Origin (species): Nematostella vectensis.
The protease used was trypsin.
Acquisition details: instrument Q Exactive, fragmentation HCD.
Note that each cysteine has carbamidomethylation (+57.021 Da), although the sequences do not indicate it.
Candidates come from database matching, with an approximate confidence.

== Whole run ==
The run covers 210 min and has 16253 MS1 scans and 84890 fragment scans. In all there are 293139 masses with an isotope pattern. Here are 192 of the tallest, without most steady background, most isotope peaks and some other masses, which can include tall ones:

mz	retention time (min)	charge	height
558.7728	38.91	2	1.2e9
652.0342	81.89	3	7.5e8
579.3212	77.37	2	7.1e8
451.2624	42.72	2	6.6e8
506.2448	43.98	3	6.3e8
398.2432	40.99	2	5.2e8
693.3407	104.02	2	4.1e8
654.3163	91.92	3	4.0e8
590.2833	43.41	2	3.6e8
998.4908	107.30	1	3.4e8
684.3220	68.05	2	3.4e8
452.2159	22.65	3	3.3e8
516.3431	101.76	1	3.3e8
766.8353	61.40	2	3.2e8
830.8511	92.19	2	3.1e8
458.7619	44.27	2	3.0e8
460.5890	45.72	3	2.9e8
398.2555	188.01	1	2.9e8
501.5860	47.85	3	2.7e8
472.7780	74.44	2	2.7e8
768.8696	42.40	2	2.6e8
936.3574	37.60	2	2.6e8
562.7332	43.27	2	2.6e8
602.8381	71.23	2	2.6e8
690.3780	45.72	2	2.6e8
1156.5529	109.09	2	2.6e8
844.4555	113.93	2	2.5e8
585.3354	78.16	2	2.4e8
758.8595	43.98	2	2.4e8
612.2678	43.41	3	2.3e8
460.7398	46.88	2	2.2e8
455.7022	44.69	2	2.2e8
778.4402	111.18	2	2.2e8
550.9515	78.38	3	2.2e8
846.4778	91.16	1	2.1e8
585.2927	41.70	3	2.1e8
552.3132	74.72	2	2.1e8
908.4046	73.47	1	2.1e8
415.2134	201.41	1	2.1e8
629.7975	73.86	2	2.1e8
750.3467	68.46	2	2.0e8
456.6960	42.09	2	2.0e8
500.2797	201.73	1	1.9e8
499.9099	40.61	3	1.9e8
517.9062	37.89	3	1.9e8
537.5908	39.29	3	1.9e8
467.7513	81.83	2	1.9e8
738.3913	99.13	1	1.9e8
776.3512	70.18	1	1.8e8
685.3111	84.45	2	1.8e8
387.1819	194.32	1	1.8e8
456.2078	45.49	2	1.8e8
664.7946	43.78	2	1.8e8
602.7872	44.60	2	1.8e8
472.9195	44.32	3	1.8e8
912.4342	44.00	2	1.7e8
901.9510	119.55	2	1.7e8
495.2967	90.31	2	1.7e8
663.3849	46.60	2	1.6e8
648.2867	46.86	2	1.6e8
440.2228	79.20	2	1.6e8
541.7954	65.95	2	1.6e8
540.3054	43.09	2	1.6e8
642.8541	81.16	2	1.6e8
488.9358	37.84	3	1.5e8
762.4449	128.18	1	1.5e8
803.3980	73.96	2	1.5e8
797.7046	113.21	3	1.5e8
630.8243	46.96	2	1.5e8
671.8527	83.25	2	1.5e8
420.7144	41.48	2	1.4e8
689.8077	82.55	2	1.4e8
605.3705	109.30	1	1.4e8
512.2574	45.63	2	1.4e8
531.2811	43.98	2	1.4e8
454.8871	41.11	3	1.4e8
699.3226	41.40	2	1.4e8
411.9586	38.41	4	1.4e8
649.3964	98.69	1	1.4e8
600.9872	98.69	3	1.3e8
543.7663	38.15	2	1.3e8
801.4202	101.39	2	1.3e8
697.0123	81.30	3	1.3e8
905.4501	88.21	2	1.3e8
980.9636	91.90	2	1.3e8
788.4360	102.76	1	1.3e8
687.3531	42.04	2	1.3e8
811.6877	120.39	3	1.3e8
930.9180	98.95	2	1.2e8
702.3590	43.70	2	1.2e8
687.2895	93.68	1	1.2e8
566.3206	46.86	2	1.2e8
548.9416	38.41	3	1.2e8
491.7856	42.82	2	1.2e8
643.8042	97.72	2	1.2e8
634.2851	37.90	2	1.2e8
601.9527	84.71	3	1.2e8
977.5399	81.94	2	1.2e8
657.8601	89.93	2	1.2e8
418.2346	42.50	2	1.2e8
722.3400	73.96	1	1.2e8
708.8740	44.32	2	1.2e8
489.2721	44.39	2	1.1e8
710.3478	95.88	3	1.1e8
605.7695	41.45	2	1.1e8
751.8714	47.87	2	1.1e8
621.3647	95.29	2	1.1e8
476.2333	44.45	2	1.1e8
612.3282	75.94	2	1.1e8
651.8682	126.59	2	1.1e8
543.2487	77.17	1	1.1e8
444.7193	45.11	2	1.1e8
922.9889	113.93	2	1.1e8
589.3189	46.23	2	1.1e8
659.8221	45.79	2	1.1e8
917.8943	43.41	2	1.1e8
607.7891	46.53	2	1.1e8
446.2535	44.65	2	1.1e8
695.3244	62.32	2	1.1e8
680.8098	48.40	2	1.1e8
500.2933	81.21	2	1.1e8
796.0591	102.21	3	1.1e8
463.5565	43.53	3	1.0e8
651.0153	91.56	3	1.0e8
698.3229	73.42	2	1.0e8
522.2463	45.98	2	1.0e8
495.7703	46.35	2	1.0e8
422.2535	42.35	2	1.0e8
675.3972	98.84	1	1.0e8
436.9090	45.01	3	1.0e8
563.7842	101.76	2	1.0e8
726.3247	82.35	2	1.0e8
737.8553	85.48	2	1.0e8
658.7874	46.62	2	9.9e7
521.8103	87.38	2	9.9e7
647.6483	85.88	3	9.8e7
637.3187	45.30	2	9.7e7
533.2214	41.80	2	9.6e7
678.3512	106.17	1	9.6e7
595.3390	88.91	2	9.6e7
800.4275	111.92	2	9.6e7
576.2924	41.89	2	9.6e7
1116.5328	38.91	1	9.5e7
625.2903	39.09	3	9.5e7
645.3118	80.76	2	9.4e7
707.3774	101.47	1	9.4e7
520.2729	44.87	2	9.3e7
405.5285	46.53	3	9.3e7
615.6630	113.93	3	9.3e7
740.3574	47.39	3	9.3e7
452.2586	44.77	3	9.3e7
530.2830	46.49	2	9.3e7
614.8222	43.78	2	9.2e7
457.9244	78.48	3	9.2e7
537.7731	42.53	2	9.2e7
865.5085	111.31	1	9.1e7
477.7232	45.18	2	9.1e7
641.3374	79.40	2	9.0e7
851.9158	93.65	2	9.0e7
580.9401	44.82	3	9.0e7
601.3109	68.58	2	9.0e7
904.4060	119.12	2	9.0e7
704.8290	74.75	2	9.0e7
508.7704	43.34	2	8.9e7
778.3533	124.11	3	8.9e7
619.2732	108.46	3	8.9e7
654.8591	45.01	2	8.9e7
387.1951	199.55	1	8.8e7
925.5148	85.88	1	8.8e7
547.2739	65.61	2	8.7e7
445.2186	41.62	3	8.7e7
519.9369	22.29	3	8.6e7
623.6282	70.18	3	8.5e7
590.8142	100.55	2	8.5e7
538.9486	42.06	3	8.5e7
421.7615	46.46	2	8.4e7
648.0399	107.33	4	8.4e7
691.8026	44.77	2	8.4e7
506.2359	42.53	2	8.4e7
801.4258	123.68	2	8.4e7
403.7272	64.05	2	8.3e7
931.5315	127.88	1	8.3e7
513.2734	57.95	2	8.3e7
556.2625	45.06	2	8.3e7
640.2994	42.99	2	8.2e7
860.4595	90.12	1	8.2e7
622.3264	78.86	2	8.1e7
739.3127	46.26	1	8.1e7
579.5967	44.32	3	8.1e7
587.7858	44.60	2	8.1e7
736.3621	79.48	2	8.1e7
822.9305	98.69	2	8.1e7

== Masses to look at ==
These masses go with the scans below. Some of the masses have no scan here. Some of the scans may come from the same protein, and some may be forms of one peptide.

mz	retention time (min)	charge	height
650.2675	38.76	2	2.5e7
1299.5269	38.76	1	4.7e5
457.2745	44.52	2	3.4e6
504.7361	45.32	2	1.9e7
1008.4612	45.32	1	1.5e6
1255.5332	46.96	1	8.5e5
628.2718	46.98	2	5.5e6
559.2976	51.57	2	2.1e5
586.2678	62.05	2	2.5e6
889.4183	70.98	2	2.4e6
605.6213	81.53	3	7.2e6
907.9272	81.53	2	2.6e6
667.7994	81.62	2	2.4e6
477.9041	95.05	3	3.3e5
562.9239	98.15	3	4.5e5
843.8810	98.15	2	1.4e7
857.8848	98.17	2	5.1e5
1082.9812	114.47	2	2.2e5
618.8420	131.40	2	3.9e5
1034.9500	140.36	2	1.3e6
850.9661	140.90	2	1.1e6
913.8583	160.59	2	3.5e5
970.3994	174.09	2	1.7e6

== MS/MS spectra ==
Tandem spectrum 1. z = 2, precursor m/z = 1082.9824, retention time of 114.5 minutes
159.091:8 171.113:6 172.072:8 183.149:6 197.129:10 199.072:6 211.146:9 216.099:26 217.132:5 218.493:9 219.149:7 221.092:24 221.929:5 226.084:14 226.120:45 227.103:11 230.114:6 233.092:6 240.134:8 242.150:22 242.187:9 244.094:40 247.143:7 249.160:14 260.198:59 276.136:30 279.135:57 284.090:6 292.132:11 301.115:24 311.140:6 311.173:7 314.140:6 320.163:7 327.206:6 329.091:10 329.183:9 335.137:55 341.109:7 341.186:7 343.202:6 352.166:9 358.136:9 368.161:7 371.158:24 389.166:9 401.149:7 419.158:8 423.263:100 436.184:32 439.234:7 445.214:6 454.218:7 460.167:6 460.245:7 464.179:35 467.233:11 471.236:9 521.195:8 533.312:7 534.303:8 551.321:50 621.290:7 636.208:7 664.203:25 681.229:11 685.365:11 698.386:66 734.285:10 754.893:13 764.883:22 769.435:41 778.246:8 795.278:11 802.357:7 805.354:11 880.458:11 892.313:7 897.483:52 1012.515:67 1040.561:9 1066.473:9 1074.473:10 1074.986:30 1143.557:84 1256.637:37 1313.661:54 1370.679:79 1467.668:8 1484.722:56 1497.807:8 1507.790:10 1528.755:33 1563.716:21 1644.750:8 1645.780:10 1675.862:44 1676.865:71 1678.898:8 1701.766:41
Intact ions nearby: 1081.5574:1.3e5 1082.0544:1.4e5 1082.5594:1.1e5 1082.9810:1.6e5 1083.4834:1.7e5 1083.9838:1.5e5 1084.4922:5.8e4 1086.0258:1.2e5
Possible identities: none found

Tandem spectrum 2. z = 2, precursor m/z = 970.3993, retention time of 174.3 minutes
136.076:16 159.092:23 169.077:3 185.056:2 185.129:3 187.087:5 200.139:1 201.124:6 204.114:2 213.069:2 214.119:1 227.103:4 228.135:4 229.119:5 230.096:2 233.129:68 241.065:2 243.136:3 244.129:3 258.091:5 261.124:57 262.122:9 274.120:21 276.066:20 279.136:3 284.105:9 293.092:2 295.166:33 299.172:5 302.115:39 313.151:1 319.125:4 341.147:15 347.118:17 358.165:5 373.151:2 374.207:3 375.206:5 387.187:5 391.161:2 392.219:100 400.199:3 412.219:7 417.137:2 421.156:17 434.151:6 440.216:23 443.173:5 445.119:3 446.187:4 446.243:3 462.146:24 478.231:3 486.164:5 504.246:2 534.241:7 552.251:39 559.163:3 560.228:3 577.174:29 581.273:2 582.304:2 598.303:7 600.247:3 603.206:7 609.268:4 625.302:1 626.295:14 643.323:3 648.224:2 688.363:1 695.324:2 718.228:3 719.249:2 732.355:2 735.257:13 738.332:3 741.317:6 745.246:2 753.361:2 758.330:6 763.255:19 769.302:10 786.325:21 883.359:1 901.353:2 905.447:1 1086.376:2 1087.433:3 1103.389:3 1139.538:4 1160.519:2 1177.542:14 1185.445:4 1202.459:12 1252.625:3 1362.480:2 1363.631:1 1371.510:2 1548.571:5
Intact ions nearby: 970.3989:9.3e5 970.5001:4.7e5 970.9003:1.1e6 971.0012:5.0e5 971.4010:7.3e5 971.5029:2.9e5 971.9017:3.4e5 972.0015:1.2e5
Possible identities:
- DWCDWPENVWCPYL [99%]
Fragment ions:
m/z 392.219: y3
m/z 233.129: internal PY-CO
m/z 261.124: internal PY
m/z 552.251: y4
m/z 302.115: b2
m/z 295.166: y2
m/z 577.174: b4
m/z 462.146: b3
m/z 159.092: immonium W
m/z 440.216: internal PENV
m/z 786.325: internal PENVWC
m/z 274.120: a2
m/z 276.066: internal CD
m/z 763.255: b5
m/z 347.118: internal WC
m/z 421.156: internal CPY
m/z 136.076: immonium Y
m/z 341.147: internal PEN
m/z 626.295: internal PENVW
m/z 1177.542: y9
m/z 735.257: a5
m/z 1202.459: b9
m/z 284.105: b2-H2O
m/z 534.241: y4-H2O
m/z 434.151: a3
m/z 258.091: internal CP
m/z 1548.571: b11
m/z 227.103: internal PE
m/z 446.187: internal VWC
m/z 319.125: internal WC-CO
m/z 1185.445: b9-NH3
m/z 738.332: y5
m/z 559.163: b4-H2O
m/z 1103.389: b8
m/z 400.199: internal NVW
m/z 374.207: y3-H2O
m/z 560.228: internal NVWC
m/z 1160.519: y9-NH3
m/z 745.246: b5-H2O
m/z 1086.376: b8-NH3
m/z 230.096: internal CP-CO
m/z 1371.510: b10-NH3
m/z 648.224: internal WCDW
m/z 214.119: internal NV
m/z 1363.631: y10

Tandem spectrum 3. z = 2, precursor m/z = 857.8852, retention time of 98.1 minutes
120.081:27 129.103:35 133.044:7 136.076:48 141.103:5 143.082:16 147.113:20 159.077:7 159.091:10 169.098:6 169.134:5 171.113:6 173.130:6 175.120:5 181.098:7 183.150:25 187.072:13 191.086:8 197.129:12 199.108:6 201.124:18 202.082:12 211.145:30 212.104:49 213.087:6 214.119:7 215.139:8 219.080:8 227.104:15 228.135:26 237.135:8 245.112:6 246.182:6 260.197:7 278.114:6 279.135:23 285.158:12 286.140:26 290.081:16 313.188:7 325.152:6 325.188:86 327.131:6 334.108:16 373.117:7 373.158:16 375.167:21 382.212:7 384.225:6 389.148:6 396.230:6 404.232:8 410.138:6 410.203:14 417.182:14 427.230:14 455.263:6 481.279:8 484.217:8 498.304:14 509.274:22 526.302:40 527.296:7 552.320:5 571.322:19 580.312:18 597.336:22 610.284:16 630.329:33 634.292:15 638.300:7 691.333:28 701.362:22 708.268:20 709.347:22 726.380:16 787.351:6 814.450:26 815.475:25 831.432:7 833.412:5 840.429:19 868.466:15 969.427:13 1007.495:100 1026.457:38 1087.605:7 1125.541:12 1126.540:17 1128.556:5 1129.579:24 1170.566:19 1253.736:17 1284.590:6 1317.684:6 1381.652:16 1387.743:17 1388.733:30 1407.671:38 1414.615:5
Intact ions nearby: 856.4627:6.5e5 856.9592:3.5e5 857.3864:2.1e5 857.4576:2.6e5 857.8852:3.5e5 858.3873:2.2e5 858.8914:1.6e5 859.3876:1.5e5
Possible identities:
- SMDPNYPSMMTDVVK [99%]
Fragment ions:
m/z 1007.495: y9
m/z 136.076: immonium Y
m/z 129.103: y1-H2O
m/z 691.333: y12^2
m/z 147.113: y1
m/z 708.268: b6
m/z 1170.566: y10
m/z 1381.652: y12
m/z 334.108: b3
m/z 634.292: y11-NH3^2
m/z 191.086: a2
m/z 219.080: b2
m/z 1284.590: y11
m/z 246.182: y2

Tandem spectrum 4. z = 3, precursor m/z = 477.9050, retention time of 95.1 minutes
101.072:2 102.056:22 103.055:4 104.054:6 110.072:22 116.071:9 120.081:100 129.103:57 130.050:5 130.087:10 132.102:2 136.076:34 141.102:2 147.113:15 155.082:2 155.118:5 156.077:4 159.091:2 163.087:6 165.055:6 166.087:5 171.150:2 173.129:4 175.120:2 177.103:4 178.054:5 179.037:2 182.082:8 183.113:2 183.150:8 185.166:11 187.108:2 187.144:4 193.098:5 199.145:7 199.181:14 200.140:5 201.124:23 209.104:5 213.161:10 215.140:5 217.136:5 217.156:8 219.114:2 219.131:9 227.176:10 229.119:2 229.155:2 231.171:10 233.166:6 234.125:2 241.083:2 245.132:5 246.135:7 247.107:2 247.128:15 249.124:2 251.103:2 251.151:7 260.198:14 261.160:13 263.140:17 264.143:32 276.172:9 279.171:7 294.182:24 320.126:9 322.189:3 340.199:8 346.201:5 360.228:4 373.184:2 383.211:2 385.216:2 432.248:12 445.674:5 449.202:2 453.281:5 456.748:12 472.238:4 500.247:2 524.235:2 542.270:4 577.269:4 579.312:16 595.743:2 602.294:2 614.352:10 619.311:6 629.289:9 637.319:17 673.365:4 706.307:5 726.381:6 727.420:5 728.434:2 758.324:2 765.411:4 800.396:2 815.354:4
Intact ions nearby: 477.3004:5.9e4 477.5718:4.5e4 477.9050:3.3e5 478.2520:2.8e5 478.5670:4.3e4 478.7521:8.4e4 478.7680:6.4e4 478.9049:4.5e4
Possible identities:
- KTSMEEFFGDLK [80%]
- something unlisted [20%]
Fragment ions:
m/z 120.081: immonium F
m/z 129.103: y1-H2O
m/z 102.056: immonium E
m/z 579.312: y5
m/z 147.113: y1
m/z 260.198: y2
m/z 432.248: y4
m/z 130.087: y1-NH3
m/z 320.126: internal TSM
m/z 726.381: y6
m/z 104.054: immonium M
m/z 706.307: b6
m/z 577.269: b5

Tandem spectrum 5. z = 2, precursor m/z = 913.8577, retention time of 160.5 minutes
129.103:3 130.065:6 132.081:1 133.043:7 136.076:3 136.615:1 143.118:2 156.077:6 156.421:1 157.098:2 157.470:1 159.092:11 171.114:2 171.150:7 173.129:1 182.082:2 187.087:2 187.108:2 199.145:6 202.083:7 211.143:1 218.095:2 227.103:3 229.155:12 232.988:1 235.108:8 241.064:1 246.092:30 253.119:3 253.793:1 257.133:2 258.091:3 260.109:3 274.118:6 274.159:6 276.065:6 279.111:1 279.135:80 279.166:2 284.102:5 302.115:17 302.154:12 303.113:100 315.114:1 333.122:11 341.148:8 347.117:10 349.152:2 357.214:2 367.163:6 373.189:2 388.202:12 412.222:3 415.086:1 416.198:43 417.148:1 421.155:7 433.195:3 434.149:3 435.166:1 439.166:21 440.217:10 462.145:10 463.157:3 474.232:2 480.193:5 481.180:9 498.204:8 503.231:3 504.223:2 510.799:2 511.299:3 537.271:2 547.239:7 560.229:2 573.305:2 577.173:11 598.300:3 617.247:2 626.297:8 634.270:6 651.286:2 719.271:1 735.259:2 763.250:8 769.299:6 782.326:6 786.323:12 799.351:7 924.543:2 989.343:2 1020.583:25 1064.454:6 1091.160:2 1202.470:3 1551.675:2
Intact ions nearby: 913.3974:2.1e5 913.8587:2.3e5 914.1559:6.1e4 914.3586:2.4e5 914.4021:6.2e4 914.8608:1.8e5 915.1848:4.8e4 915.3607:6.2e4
Against scan 2, the neutral mass is about 113.08 Da lighter. Recurring here: scan 2's b2, b3, b4, b5 and b9. Moved by the same mass: that scan's y2 to 182.082 (y1 here), y3 to 279.135 (y2 here), y4 to 439.166 (y3 here), y9 to 1064.454 (y8 here).
Possible identities:
- DWCDWPENVWCPY [99%]
Fragment ions:
m/z 279.135: y2
m/z 439.166: y3
m/z 302.115: b2
m/z 786.323: internal PENVWC
m/z 159.092: immonium W
m/z 577.173: b4
m/z 462.145: b3
m/z 440.217: internal PENV
m/z 763.250: b5
m/z 341.148: internal PEN
m/z 626.297: internal PENVW
m/z 133.043: immonium C(cam)
m/z 421.155: y3-H2O
m/z 1064.454: y8
m/z 274.118: a2
m/z 284.102: b2-H2O
m/z 136.076: immonium Y
m/z 1202.470: b9
m/z 434.149: a3
m/z 182.082: y1
m/z 735.259: a5
m/z 989.343: b7
m/z 560.229: internal NVWC

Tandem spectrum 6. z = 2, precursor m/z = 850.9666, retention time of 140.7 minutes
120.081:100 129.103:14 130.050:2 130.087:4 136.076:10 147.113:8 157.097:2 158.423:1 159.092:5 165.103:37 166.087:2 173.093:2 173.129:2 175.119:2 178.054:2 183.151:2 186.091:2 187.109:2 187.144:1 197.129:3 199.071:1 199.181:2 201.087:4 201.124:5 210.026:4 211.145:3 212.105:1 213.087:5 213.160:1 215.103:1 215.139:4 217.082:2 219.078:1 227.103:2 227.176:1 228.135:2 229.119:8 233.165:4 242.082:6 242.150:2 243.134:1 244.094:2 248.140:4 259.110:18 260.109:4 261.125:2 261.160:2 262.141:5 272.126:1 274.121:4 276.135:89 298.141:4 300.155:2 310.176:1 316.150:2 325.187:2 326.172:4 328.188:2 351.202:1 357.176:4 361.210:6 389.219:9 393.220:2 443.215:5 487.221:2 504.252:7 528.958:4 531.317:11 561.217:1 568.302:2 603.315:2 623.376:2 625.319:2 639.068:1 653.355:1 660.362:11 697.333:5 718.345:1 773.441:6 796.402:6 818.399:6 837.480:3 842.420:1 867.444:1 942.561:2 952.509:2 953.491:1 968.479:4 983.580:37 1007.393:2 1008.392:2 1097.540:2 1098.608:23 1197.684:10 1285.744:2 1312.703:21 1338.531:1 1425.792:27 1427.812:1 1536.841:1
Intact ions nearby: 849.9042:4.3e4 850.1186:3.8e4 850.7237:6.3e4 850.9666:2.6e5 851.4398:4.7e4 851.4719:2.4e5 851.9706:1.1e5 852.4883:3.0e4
Possible identities:
- FQIDVDPLIEGLVDK [99%]
Fragment ions:
m/z 120.081: immonium F
m/z 276.135: b2
m/z 983.580: y9
m/z 1425.792: y13
m/z 1098.608: y10
m/z 1312.703: y12
m/z 259.110: b2-NH3
m/z 129.103: y1-H2O
m/z 660.362: y6
m/z 531.317: y5
m/z 1197.684: y11
m/z 389.219: b3
m/z 229.119: internal ID
m/z 147.113: y1
m/z 504.252: b4
m/z 773.441: y7
m/z 361.210: y3
m/z 262.141: y2
m/z 213.087: internal DP
m/z 201.124: internal ID-CO
m/z 443.215: internal IDVD
m/z 130.087: y1-NH3
m/z 326.172: internal DPL
m/z 248.140: a2
m/z 357.176: internal QID
m/z 215.139: internal IE-CO
m/z 211.145: internal PL
m/z 242.150: internal QI
m/z 487.221: b4-NH3
m/z 603.315: b5
m/z 623.376: internal PLIEGL
m/z 328.188: internal IDV
m/z 187.109: internal DV-CO
m/z 300.155: internal IEG
m/z 183.151: internal PL-CO
m/z 199.181: internal LI-CO
m/z 243.134: internal IE
m/z 227.176: internal LI
m/z 213.160: internal LV
m/z 718.345: b6
m/z 215.103: internal DV

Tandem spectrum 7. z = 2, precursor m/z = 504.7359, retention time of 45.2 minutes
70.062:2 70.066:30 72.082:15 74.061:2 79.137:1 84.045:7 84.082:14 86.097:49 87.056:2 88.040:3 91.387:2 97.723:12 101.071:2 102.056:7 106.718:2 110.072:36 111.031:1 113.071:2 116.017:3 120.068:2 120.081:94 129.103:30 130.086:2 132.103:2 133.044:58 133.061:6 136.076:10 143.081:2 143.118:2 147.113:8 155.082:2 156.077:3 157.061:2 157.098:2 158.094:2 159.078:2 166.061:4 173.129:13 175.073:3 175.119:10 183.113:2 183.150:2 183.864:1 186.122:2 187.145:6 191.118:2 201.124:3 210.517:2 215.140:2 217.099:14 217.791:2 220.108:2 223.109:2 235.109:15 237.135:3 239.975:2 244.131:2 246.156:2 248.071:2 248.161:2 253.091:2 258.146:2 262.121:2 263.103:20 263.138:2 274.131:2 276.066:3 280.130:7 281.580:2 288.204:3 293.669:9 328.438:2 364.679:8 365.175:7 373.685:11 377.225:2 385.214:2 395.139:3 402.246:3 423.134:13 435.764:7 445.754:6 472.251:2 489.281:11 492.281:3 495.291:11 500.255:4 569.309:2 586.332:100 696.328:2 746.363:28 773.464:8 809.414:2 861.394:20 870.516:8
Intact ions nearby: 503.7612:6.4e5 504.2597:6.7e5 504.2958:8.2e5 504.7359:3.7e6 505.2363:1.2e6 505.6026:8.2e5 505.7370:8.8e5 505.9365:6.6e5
Possible identities:
- FDCPSNLR [99%]
Fragment ions:
m/z 586.332: y5
m/z 120.081: immonium F
m/z 133.044: immonium C(cam)
m/z 86.097: immonium L/I
m/z 70.066: immonium P
m/z 746.363: y6
m/z 263.103: b2
m/z 861.394: y7
m/z 235.109: a2
m/z 423.134: b3
m/z 373.685: y6^2
m/z 489.281: y4
m/z 175.119: y1
m/z 293.669: y5^2
m/z 364.679: y6-H2O^2
m/z 365.175: y6-NH3^2
m/z 276.066: internal DC
m/z 88.040: immonium D
m/z 288.204: y2
m/z 402.246: y3
m/z 395.139: a3
m/z 158.094: y1-NH3
m/z 569.309: y5-NH3
m/z 472.251: y4-NH3
m/z 87.056: immonium N
m/z 248.071: internal DC-CO

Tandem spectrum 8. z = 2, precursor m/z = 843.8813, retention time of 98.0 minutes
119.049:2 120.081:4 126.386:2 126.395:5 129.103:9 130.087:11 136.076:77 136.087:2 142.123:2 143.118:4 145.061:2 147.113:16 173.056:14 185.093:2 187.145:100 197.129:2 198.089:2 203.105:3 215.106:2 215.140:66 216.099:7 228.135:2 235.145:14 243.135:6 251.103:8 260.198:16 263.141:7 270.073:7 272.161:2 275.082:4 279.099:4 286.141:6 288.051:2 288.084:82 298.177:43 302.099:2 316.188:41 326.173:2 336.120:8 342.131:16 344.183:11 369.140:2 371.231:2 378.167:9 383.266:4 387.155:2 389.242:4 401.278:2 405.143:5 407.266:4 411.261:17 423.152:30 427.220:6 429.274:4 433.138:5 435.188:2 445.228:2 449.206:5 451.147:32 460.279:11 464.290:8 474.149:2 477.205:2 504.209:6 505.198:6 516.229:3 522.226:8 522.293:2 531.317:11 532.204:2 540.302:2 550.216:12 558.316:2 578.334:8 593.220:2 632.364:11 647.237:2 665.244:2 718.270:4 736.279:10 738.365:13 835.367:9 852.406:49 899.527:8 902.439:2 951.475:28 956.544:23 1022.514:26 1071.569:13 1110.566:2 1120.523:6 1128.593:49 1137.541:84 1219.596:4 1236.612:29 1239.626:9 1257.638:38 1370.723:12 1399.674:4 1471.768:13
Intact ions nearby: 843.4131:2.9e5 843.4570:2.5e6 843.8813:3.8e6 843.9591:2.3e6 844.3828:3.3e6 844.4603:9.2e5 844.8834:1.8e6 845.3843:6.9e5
Possible identities:
- DGDYVDAVNCNGFIK [99%]
Fragment ions:
m/z 1137.541: y10
m/z 288.084: b3
m/z 136.076: immonium Y
m/z 852.406: y7
m/z 451.147: b4
m/z 423.152: a4
m/z 1236.612: y11
m/z 951.475: y8
m/z 1022.514: y9
m/z 147.113: y1
m/z 260.198: y2
m/z 173.056: b2
m/z 235.145: internal YV-CO
m/z 738.365: y6
m/z 550.216: b5
m/z 130.087: y1-NH3
m/z 736.279: b7
m/z 378.167: internal DYV
m/z 835.367: prec-NH3^2
m/z 129.103: y1-H2O
m/z 578.334: y5
m/z 336.120: internal GDY
m/z 464.290: y4
m/z 251.103: internal DY-CO
m/z 263.141: internal YV
m/z 270.073: b3-H2O
m/z 1120.523: y10-NH3
m/z 286.141: internal VDA
m/z 433.138: b4-H2O
m/z 449.206: internal YVDA
m/z 279.099: internal DY
m/z 1399.674: y12
m/z 718.270: b7-H2O
m/z 120.081: immonium F
m/z 275.082: internal NC
m/z 407.266: y3
m/z 665.244: b6
m/z 145.061: a2
m/z 532.204: b5-H2O
m/z 647.237: b6-H2O
m/z 435.188: internal GDYV

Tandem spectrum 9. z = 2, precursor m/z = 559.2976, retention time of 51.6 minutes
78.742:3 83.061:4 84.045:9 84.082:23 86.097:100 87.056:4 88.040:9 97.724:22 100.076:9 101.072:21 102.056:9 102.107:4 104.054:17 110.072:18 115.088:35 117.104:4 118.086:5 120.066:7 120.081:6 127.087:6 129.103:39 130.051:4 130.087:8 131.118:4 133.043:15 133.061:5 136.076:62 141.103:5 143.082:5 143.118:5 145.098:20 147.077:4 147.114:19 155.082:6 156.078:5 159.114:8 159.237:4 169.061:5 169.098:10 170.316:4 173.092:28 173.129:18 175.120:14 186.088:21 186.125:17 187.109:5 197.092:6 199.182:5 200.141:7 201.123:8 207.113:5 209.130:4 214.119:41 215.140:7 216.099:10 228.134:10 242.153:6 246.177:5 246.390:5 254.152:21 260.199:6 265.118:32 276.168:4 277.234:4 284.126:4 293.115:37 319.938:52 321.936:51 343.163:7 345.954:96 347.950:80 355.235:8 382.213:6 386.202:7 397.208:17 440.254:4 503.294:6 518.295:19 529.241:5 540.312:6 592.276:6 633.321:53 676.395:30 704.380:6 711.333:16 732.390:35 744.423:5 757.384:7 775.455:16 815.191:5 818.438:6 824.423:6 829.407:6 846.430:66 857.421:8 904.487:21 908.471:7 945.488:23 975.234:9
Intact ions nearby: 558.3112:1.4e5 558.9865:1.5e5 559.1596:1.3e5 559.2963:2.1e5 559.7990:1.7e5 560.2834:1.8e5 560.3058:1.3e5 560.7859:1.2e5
Possible identities:
- ATVNVDEITR [99%]
Fragment ions:
m/z 86.097: immonium L/I
m/z 846.430: y7
m/z 633.321: y5
m/z 732.390: y6
m/z 173.092: b2
m/z 945.488: y8
m/z 254.152: b3-H2O
m/z 145.098: a2
m/z 518.295: y4
m/z 711.333: b7-H2O
m/z 175.120: y1
m/z 84.045: immonium E-H2O
m/z 102.056: immonium E
m/z 88.040: immonium D
m/z 386.202: b4
m/z 829.407: y7-NH3
m/z 155.082: b2-H2O
m/z 824.423: b8-H2O
m/z 276.168: y2
m/z 87.056: immonium N

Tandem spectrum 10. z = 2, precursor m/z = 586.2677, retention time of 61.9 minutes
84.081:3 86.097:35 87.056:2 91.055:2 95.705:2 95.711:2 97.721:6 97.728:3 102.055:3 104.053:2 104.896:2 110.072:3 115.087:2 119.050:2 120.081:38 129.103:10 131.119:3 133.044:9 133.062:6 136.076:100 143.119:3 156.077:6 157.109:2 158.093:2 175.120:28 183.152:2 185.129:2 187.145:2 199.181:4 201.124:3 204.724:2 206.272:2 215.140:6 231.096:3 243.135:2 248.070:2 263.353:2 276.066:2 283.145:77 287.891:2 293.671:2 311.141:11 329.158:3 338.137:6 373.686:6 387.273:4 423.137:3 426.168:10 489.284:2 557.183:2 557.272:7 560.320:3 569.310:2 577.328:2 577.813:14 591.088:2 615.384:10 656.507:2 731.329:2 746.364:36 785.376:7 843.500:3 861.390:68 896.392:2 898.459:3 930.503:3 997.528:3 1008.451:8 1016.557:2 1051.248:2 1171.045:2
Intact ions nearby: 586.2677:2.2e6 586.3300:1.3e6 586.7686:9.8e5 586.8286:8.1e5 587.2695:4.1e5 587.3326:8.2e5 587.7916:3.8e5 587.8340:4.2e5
Compared with scan 7, this peptide measures about 163.06 Da heavier. The peaks in common include that scan's y1, y4, y5^2, y6, y6^2 and y7. Shifted by that mass: that scan's b2 to 426.168 (b3 here).
Possible identities:
- YFDCPSNLR [99%]
Fragment ions:
m/z 136.076: immonium Y
m/z 283.145: a2
m/z 861.390: y7
m/z 120.081: immonium F
m/z 746.364: y6
m/z 86.097: immonium L/I
m/z 175.120: y1
m/z 311.141: b2
m/z 426.168: b3
m/z 133.044: immonium C(cam)
m/z 1008.451: y8
m/z 373.686: y6^2
m/z 423.137: internal FDC
m/z 276.066: internal DC
m/z 569.310: y5-NH3
m/z 158.093: y1-NH3
m/z 157.109: y1-H2O
m/z 248.070: internal DC-CO
m/z 293.671: y5^2
m/z 489.284: y4
m/z 87.056: immonium N

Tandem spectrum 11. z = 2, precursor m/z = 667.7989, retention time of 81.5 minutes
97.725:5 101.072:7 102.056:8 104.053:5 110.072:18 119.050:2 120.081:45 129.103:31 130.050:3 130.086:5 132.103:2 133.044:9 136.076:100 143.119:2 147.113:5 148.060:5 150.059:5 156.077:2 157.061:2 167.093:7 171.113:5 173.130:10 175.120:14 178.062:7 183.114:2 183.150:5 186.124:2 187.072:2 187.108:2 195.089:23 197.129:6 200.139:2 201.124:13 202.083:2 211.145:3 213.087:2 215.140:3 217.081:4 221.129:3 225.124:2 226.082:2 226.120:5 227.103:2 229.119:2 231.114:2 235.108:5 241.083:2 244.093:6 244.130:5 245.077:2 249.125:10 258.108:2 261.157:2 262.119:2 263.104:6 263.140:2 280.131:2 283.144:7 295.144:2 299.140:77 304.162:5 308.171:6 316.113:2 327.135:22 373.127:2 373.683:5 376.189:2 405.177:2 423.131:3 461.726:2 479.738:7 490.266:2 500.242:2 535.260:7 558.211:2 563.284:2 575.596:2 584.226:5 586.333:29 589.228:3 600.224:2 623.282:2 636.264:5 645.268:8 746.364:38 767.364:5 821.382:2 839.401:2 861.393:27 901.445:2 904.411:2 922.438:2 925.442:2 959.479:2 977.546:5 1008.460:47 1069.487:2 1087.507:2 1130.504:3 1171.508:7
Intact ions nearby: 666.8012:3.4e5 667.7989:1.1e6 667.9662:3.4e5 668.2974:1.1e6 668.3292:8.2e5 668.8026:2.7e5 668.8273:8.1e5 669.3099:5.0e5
Relative to scan 10, the neutral mass is about 163.06 Da heavier. Shared peaks include that scan's y1, y6, y6^2, y7 and y8. Moved by the same mass: that scan's b3 to 589.228 (b4 here).
Possible identities:
- YYFDCPSNLR [99%]
Fragment ions:
m/z 136.076: immonium Y
m/z 299.140: a2
m/z 1008.460: y8
m/z 120.081: immonium F
m/z 746.364: y6
m/z 586.333: y5
m/z 861.393: y7
m/z 327.135: b2
m/z 175.120: y1
m/z 133.044: immonium C(cam)
m/z 263.104: internal FD
m/z 373.683: y6^2
m/z 235.108: internal FD-CO
m/z 589.228: b4
m/z 202.083: internal SN

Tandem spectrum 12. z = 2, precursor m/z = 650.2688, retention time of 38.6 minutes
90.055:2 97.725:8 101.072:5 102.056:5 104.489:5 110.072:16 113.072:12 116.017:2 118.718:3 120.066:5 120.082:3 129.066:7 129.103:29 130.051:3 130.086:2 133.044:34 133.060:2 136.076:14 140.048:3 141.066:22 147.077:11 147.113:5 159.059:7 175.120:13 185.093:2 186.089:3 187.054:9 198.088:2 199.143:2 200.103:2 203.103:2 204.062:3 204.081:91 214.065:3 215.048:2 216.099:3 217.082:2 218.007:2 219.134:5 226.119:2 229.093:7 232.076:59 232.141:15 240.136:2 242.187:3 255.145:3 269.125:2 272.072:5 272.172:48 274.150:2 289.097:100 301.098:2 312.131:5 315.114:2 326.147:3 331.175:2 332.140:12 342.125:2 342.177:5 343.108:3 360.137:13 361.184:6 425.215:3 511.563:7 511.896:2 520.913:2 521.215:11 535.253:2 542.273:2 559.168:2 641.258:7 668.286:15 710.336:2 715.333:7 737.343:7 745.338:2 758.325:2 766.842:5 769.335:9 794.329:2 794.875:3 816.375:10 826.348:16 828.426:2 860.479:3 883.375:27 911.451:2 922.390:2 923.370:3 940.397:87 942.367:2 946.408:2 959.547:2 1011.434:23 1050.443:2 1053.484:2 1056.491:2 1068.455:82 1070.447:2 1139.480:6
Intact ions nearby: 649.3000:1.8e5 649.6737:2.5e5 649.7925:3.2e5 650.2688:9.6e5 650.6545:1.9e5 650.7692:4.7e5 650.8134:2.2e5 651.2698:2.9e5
Possible identities:
- CAGAGGGTFCEGR [99%]
Fragment ions:
m/z 289.097: b3
m/z 204.081: a2
m/z 940.397: y9
m/z 1068.455: y11
m/z 232.076: b2
m/z 133.044: a1
m/z 883.375: y8
m/z 1011.434: y10
m/z 826.348: y7
m/z 668.286: y5
m/z 232.141: y2
m/z 175.120: y1
m/z 360.137: b4
m/z 332.140: a4
m/z 521.215: y4
m/z 769.335: y6
m/z 641.258: prec-H2O^2
m/z 129.066: internal AG
m/z 361.184: y3
m/z 101.072: internal AG-CO
m/z 102.056: immonium E
m/z 216.099: internal GGT
m/z 120.082: immonium F
m/z 214.065: b2-H2O
m/z 923.370: y9-NH3
m/z 186.089: internal GAG
m/z 198.088: internal GGT-H2O
m/z 200.103: internal AGA
m/z 342.125: b4-H2O
m/z 1050.443: y11-H2O
m/z 922.390: y9-H2O

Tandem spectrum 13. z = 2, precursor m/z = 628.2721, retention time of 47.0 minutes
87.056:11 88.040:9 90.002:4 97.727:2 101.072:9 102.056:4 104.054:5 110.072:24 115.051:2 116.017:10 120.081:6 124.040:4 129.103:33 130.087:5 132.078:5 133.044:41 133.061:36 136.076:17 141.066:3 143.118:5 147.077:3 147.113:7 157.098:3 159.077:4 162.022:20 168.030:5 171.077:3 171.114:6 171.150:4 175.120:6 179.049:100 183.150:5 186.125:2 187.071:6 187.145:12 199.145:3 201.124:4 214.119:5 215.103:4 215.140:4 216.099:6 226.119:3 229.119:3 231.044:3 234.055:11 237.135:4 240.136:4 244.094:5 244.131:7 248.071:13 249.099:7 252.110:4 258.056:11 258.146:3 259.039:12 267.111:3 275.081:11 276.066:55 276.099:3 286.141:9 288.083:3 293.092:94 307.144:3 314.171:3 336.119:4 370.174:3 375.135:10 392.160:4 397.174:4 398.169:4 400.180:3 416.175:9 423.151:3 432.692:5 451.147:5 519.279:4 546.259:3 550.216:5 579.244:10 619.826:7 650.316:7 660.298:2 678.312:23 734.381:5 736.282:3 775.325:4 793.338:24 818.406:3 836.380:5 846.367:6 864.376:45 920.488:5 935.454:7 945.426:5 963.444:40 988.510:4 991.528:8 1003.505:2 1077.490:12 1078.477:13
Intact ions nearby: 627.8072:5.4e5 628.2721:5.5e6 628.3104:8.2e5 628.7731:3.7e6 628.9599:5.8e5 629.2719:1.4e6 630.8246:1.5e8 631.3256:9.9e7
Possible identities:
- KDGDYVDAVNC [99%]
Fragment ions:
m/z 179.049: y1
m/z 293.092: y2
m/z 276.066: y2-NH3
m/z 864.376: b8
m/z 133.044: immonium C(cam)
m/z 963.444: b9
m/z 793.338: b7
m/z 678.312: b6
m/z 136.076: immonium Y
m/z 1077.490: b10
m/z 87.056: immonium N
m/z 275.081: y2-H2O
m/z 579.244: b5
m/z 375.135: y3-NH3
m/z 416.175: b4
m/z 286.141: internal VDA
m/z 88.040: immonium D
m/z 244.131: b2
m/z 935.454: a9
m/z 650.316: a6
m/z 171.114: internal AV
m/z 846.367: b8-H2O
m/z 187.071: internal DA
m/z 836.380: a8
m/z 432.692: b8^2
m/z 214.119: internal VN
m/z 451.147: internal DGDY
m/z 143.118: internal AV-CO
m/z 945.426: b9-H2O
m/z 397.174: b7^2
m/z 392.160: y3
m/z 159.077: internal DA-CO
m/z 775.325: b7-H2O
m/z 215.103: internal VD
m/z 398.169: b4-H2O
m/z 336.119: internal GDY
m/z 226.119: b2-H2O
m/z 288.083: internal DGD
m/z 186.125: internal VN-CO
m/z 660.298: b6-H2O

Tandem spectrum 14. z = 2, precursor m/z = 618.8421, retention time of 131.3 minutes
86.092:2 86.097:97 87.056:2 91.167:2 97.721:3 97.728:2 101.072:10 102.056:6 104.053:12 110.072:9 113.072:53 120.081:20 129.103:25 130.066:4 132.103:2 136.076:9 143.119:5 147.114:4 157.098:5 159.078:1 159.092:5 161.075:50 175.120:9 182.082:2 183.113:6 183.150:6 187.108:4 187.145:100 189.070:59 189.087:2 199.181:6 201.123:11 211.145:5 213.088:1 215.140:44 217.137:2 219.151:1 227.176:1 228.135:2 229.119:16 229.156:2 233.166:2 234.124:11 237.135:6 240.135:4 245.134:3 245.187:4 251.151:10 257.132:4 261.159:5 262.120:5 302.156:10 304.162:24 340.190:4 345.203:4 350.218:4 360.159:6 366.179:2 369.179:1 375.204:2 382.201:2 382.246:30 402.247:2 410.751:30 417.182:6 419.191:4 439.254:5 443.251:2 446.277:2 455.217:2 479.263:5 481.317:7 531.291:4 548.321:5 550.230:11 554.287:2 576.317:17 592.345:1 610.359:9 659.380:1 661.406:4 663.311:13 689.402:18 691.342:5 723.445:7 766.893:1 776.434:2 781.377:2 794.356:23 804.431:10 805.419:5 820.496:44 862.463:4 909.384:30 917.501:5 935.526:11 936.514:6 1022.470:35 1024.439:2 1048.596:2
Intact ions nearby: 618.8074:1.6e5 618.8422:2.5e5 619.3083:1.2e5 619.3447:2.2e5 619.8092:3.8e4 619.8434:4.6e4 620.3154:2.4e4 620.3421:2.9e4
Possible identities:
- GMLDPLEVHLL [99%]
Fragment ions:
m/z 86.097: immonium L/I
m/z 189.070: b2
m/z 161.075: a2
m/z 820.496: y7
m/z 382.246: y3
m/z 410.751: y7^2
m/z 689.402: internal PLEVHL
m/z 576.317: internal PLEVH
m/z 104.053: immonium M
m/z 935.526: y8
m/z 302.156: b3
m/z 110.072: immonium H
m/z 610.359: y5
m/z 723.445: y6
m/z 481.317: y4
m/z 360.159: internal MLD
m/z 102.056: immonium E
m/z 417.182: b4
m/z 479.263: internal LEVH
m/z 439.254: internal LDPL
m/z 917.501: y8-H2O
m/z 245.187: y2
m/z 350.218: internal VHL
m/z 340.190: internal PLE
m/z 1048.596: y9
m/z 132.103: y1
m/z 455.217: internal DPLE
m/z 366.179: internal EVH
m/z 227.176: y2-H2O
m/z 592.345: y5-H2O

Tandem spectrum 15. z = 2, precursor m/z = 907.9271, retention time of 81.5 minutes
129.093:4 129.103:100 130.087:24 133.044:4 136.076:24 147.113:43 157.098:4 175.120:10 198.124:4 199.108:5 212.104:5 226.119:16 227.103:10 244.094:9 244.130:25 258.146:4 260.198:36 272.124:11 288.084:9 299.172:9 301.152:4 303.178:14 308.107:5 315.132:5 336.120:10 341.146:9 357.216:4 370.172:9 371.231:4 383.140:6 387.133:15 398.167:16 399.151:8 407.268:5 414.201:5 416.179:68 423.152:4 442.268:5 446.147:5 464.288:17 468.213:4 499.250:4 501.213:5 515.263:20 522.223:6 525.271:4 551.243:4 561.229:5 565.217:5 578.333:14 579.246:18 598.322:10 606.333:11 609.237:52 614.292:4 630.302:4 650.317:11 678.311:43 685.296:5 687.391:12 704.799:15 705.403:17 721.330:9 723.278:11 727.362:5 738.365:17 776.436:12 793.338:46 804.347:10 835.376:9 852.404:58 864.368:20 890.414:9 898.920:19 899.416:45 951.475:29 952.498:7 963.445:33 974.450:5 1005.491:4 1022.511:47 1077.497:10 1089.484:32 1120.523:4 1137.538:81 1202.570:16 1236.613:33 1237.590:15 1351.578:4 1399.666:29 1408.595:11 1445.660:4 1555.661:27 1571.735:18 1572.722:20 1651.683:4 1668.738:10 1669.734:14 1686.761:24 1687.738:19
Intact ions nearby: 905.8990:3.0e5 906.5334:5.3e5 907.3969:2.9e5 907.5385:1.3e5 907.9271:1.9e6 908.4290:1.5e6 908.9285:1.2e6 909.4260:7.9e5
Against scan 8, this peptide measures about 128.09 Da heavier. The peaks in common include scan 8's y5, y6, y7, y8, y9, y10, y11 and y12. Shifted by that mass: that scan's b2 to 301.152 (b3 here), b3 to 416.179 (b4 here), b4 to 579.246 (b5 here), b5 to 678.311 (b6 here), b6 to 793.338 (b7 here).
Possible identities:
- KDGDYVDAVNCNGFIK [99%]
Fragment ions:
m/z 129.103: y1-H2O
m/z 1137.538: y10
m/z 416.179: b4
m/z 852.404: y7
m/z 1022.511: y9
m/z 793.338: b7
m/z 899.416: prec-NH3^2
m/z 678.311: b6
m/z 147.113: y1
m/z 260.198: y2
m/z 963.445: b9
m/z 1236.613: y11
m/z 1399.666: y12
m/z 951.475: y8
m/z 1555.661: b14
m/z 244.130: b2
m/z 1686.761: y15
m/z 130.087: y1-NH3
m/z 136.076: immonium Y
m/z 864.368: b8
m/z 898.920: prec-H2O^2
m/z 1571.735: y14
m/z 579.246: b5
m/z 464.288: y4
m/z 738.365: y6
m/z 398.167: b4-H2O
m/z 226.119: b2-H2O
m/z 704.799: b13^2
m/z 1669.734: y15-NH3
m/z 578.333: y5
m/z 1408.595: b13
m/z 650.317: a6
m/z 1668.738: b15
m/z 227.103: b2-NH3
m/z 1077.497: b10
m/z 336.120: internal GDY
m/z 721.330: y6-NH3
m/z 835.376: y7-NH3
m/z 288.084: internal DGD
m/z 399.151: b4-NH3
m/z 561.229: b5-H2O
m/z 446.147: internal NCNG
m/z 407.268: y3
m/z 1120.523: y10-NH3
m/z 1351.578: b12
m/z 133.044: immonium C(cam)
m/z 1005.491: y9-NH3
m/z 301.152: b3

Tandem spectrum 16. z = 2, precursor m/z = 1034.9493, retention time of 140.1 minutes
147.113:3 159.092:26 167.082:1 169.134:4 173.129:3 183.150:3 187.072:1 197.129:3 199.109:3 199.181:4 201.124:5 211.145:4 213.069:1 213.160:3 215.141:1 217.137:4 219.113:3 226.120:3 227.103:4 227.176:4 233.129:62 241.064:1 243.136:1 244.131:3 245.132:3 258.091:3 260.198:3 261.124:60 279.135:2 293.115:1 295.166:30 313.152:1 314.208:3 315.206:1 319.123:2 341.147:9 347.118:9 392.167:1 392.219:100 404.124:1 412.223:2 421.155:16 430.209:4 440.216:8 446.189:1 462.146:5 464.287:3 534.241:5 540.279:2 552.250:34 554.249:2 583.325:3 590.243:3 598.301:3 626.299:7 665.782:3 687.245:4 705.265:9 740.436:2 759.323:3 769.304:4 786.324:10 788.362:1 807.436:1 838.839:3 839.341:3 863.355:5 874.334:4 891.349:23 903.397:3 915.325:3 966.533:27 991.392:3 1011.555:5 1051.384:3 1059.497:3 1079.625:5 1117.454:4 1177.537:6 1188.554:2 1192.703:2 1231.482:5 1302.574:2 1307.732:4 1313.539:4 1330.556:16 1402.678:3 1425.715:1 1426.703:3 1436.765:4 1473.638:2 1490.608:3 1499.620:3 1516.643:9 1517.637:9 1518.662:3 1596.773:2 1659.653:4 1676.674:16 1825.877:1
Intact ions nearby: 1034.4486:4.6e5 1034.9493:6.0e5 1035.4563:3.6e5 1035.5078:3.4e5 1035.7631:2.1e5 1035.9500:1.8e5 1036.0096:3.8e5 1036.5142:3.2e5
Possible identities:
- KDWCDWPENVWCPYL via the M+1 peak [99%]
Fragment ions:
m/z 392.219: y3
m/z 233.129: internal PY-CO
m/z 261.124: internal PY
m/z 552.250: y4
m/z 295.166: y2
m/z 159.092: immonium W
m/z 891.349: b6
m/z 1676.674: b12
m/z 421.155: internal CPY
m/z 1330.556: b10
m/z 786.324: internal PENVWC
m/z 1517.637: b11 isotope
m/z 705.265: b5
m/z 1516.643: b11
m/z 347.118: internal WC
m/z 341.147: internal PEN
m/z 440.216: internal PENV
m/z 626.299: internal PENVW
m/z 1177.537: y9
m/z 863.355: a6
m/z 534.241: y4-H2O
m/z 1231.482: b9
m/z 462.146: internal DWC
m/z 227.103: b2-NH3
m/z 1659.653: b12-NH3
m/z 1117.454: b8
m/z 430.209: b3
m/z 1313.539: b10-NH3
m/z 590.243: b4
m/z 839.341: b12^2 isotope
m/z 665.782: b10^2
m/z 1499.620: b11-NH3
m/z 258.091: internal CP
m/z 226.120: b2-H2O
m/z 244.131: b2
m/z 838.839: b12^2
m/z 319.123: internal WC-CO
m/z 446.189: internal VWC

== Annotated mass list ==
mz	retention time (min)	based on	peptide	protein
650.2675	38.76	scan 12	CAGAGGGTFCEGR	Chitin-binding type-2 domain-containing protein (A7RQV4)
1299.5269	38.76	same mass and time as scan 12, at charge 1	CAGAGGGTFCEGR	Chitin-binding type-2 domain-containing protein (A7RQV4)
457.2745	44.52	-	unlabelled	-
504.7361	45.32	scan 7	FDCPSNLR	Chitin-binding type-2 domain-containing protein (A7RQV4)
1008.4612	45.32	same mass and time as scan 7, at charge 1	FDCPSNLR	Chitin-binding type-2 domain-containing protein (A7RQV4)
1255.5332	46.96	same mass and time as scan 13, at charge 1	KDGDYVDAVNC	Chitin-binding type-2 domain-containing protein (A7RQV4)
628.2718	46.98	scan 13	KDGDYVDAVNC	Chitin-binding type-2 domain-containing protein (A7RQV4)
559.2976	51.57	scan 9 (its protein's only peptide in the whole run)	ATVNVDEITR	v1g178517 (rests on one peptide)
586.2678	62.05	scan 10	YFDCPSNLR	Chitin-binding type-2 domain-containing protein (A7RQV4)
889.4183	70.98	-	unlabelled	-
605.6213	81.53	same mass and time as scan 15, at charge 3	KDGDYVDAVNCNGFIK	Chitin-binding type-2 domain-containing protein (A7RQV4)
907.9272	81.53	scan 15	KDGDYVDAVNCNGFIK	Chitin-binding type-2 domain-containing protein (A7RQV4)
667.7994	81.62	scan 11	YYFDCPSNLR	Chitin-binding type-2 domain-containing protein (A7RQV4)
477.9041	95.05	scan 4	KTSMEEFFGDLK (uncertain)	Uncharacterized protein (A7SLQ1), if the peptide is right
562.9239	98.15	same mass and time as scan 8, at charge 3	DGDYVDAVNCNGFIK	Chitin-binding type-2 domain-containing protein (A7RQV4)
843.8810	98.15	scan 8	DGDYVDAVNCNGFIK	Chitin-binding type-2 domain-containing protein (A7RQV4)
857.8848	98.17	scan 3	SMDPNYPSMMTDVVK	Uncharacterized protein (A7SLQ1)
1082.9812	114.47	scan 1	unlabelled	-
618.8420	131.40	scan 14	GMLDPLEVHLL	MPN domain-containing protein (A7S335)
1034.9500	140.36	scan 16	KDWCDWPENVWCPYL via the M+1 peak	Chitin-binding type-2 domain-containing protein (A7RQV4)
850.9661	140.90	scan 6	FQIDVDPLIEGLVDK	Uncharacterized protein (A7SLQ1)
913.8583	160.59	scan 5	DWCDWPENVWCPY	Chitin-binding type-2 domain-containing protein (A7RQV4)
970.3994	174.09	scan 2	DWCDWPENVWCPYL	Chitin-binding type-2 domain-containing protein (A7RQV4)

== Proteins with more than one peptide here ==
- Scans 2, 5, 7, 8, 10, 11, 12, 13, 15 and 16: 10 peptides of Chitin-binding type-2 domain-containing protein (NEMVEDRAFT_v1g180912, A7RQV4). These scans cover residues 445-473, 480-489 and 494-508 of its 508 residues.
- Scans 3 and 6: 2 peptides of Uncharacterized protein (NEMVEDRAFT_v1g171940, A7SLQ1). These scans cover residues 143-157 and 347-361 of its 1027 residues. Scan 4 may belong here too.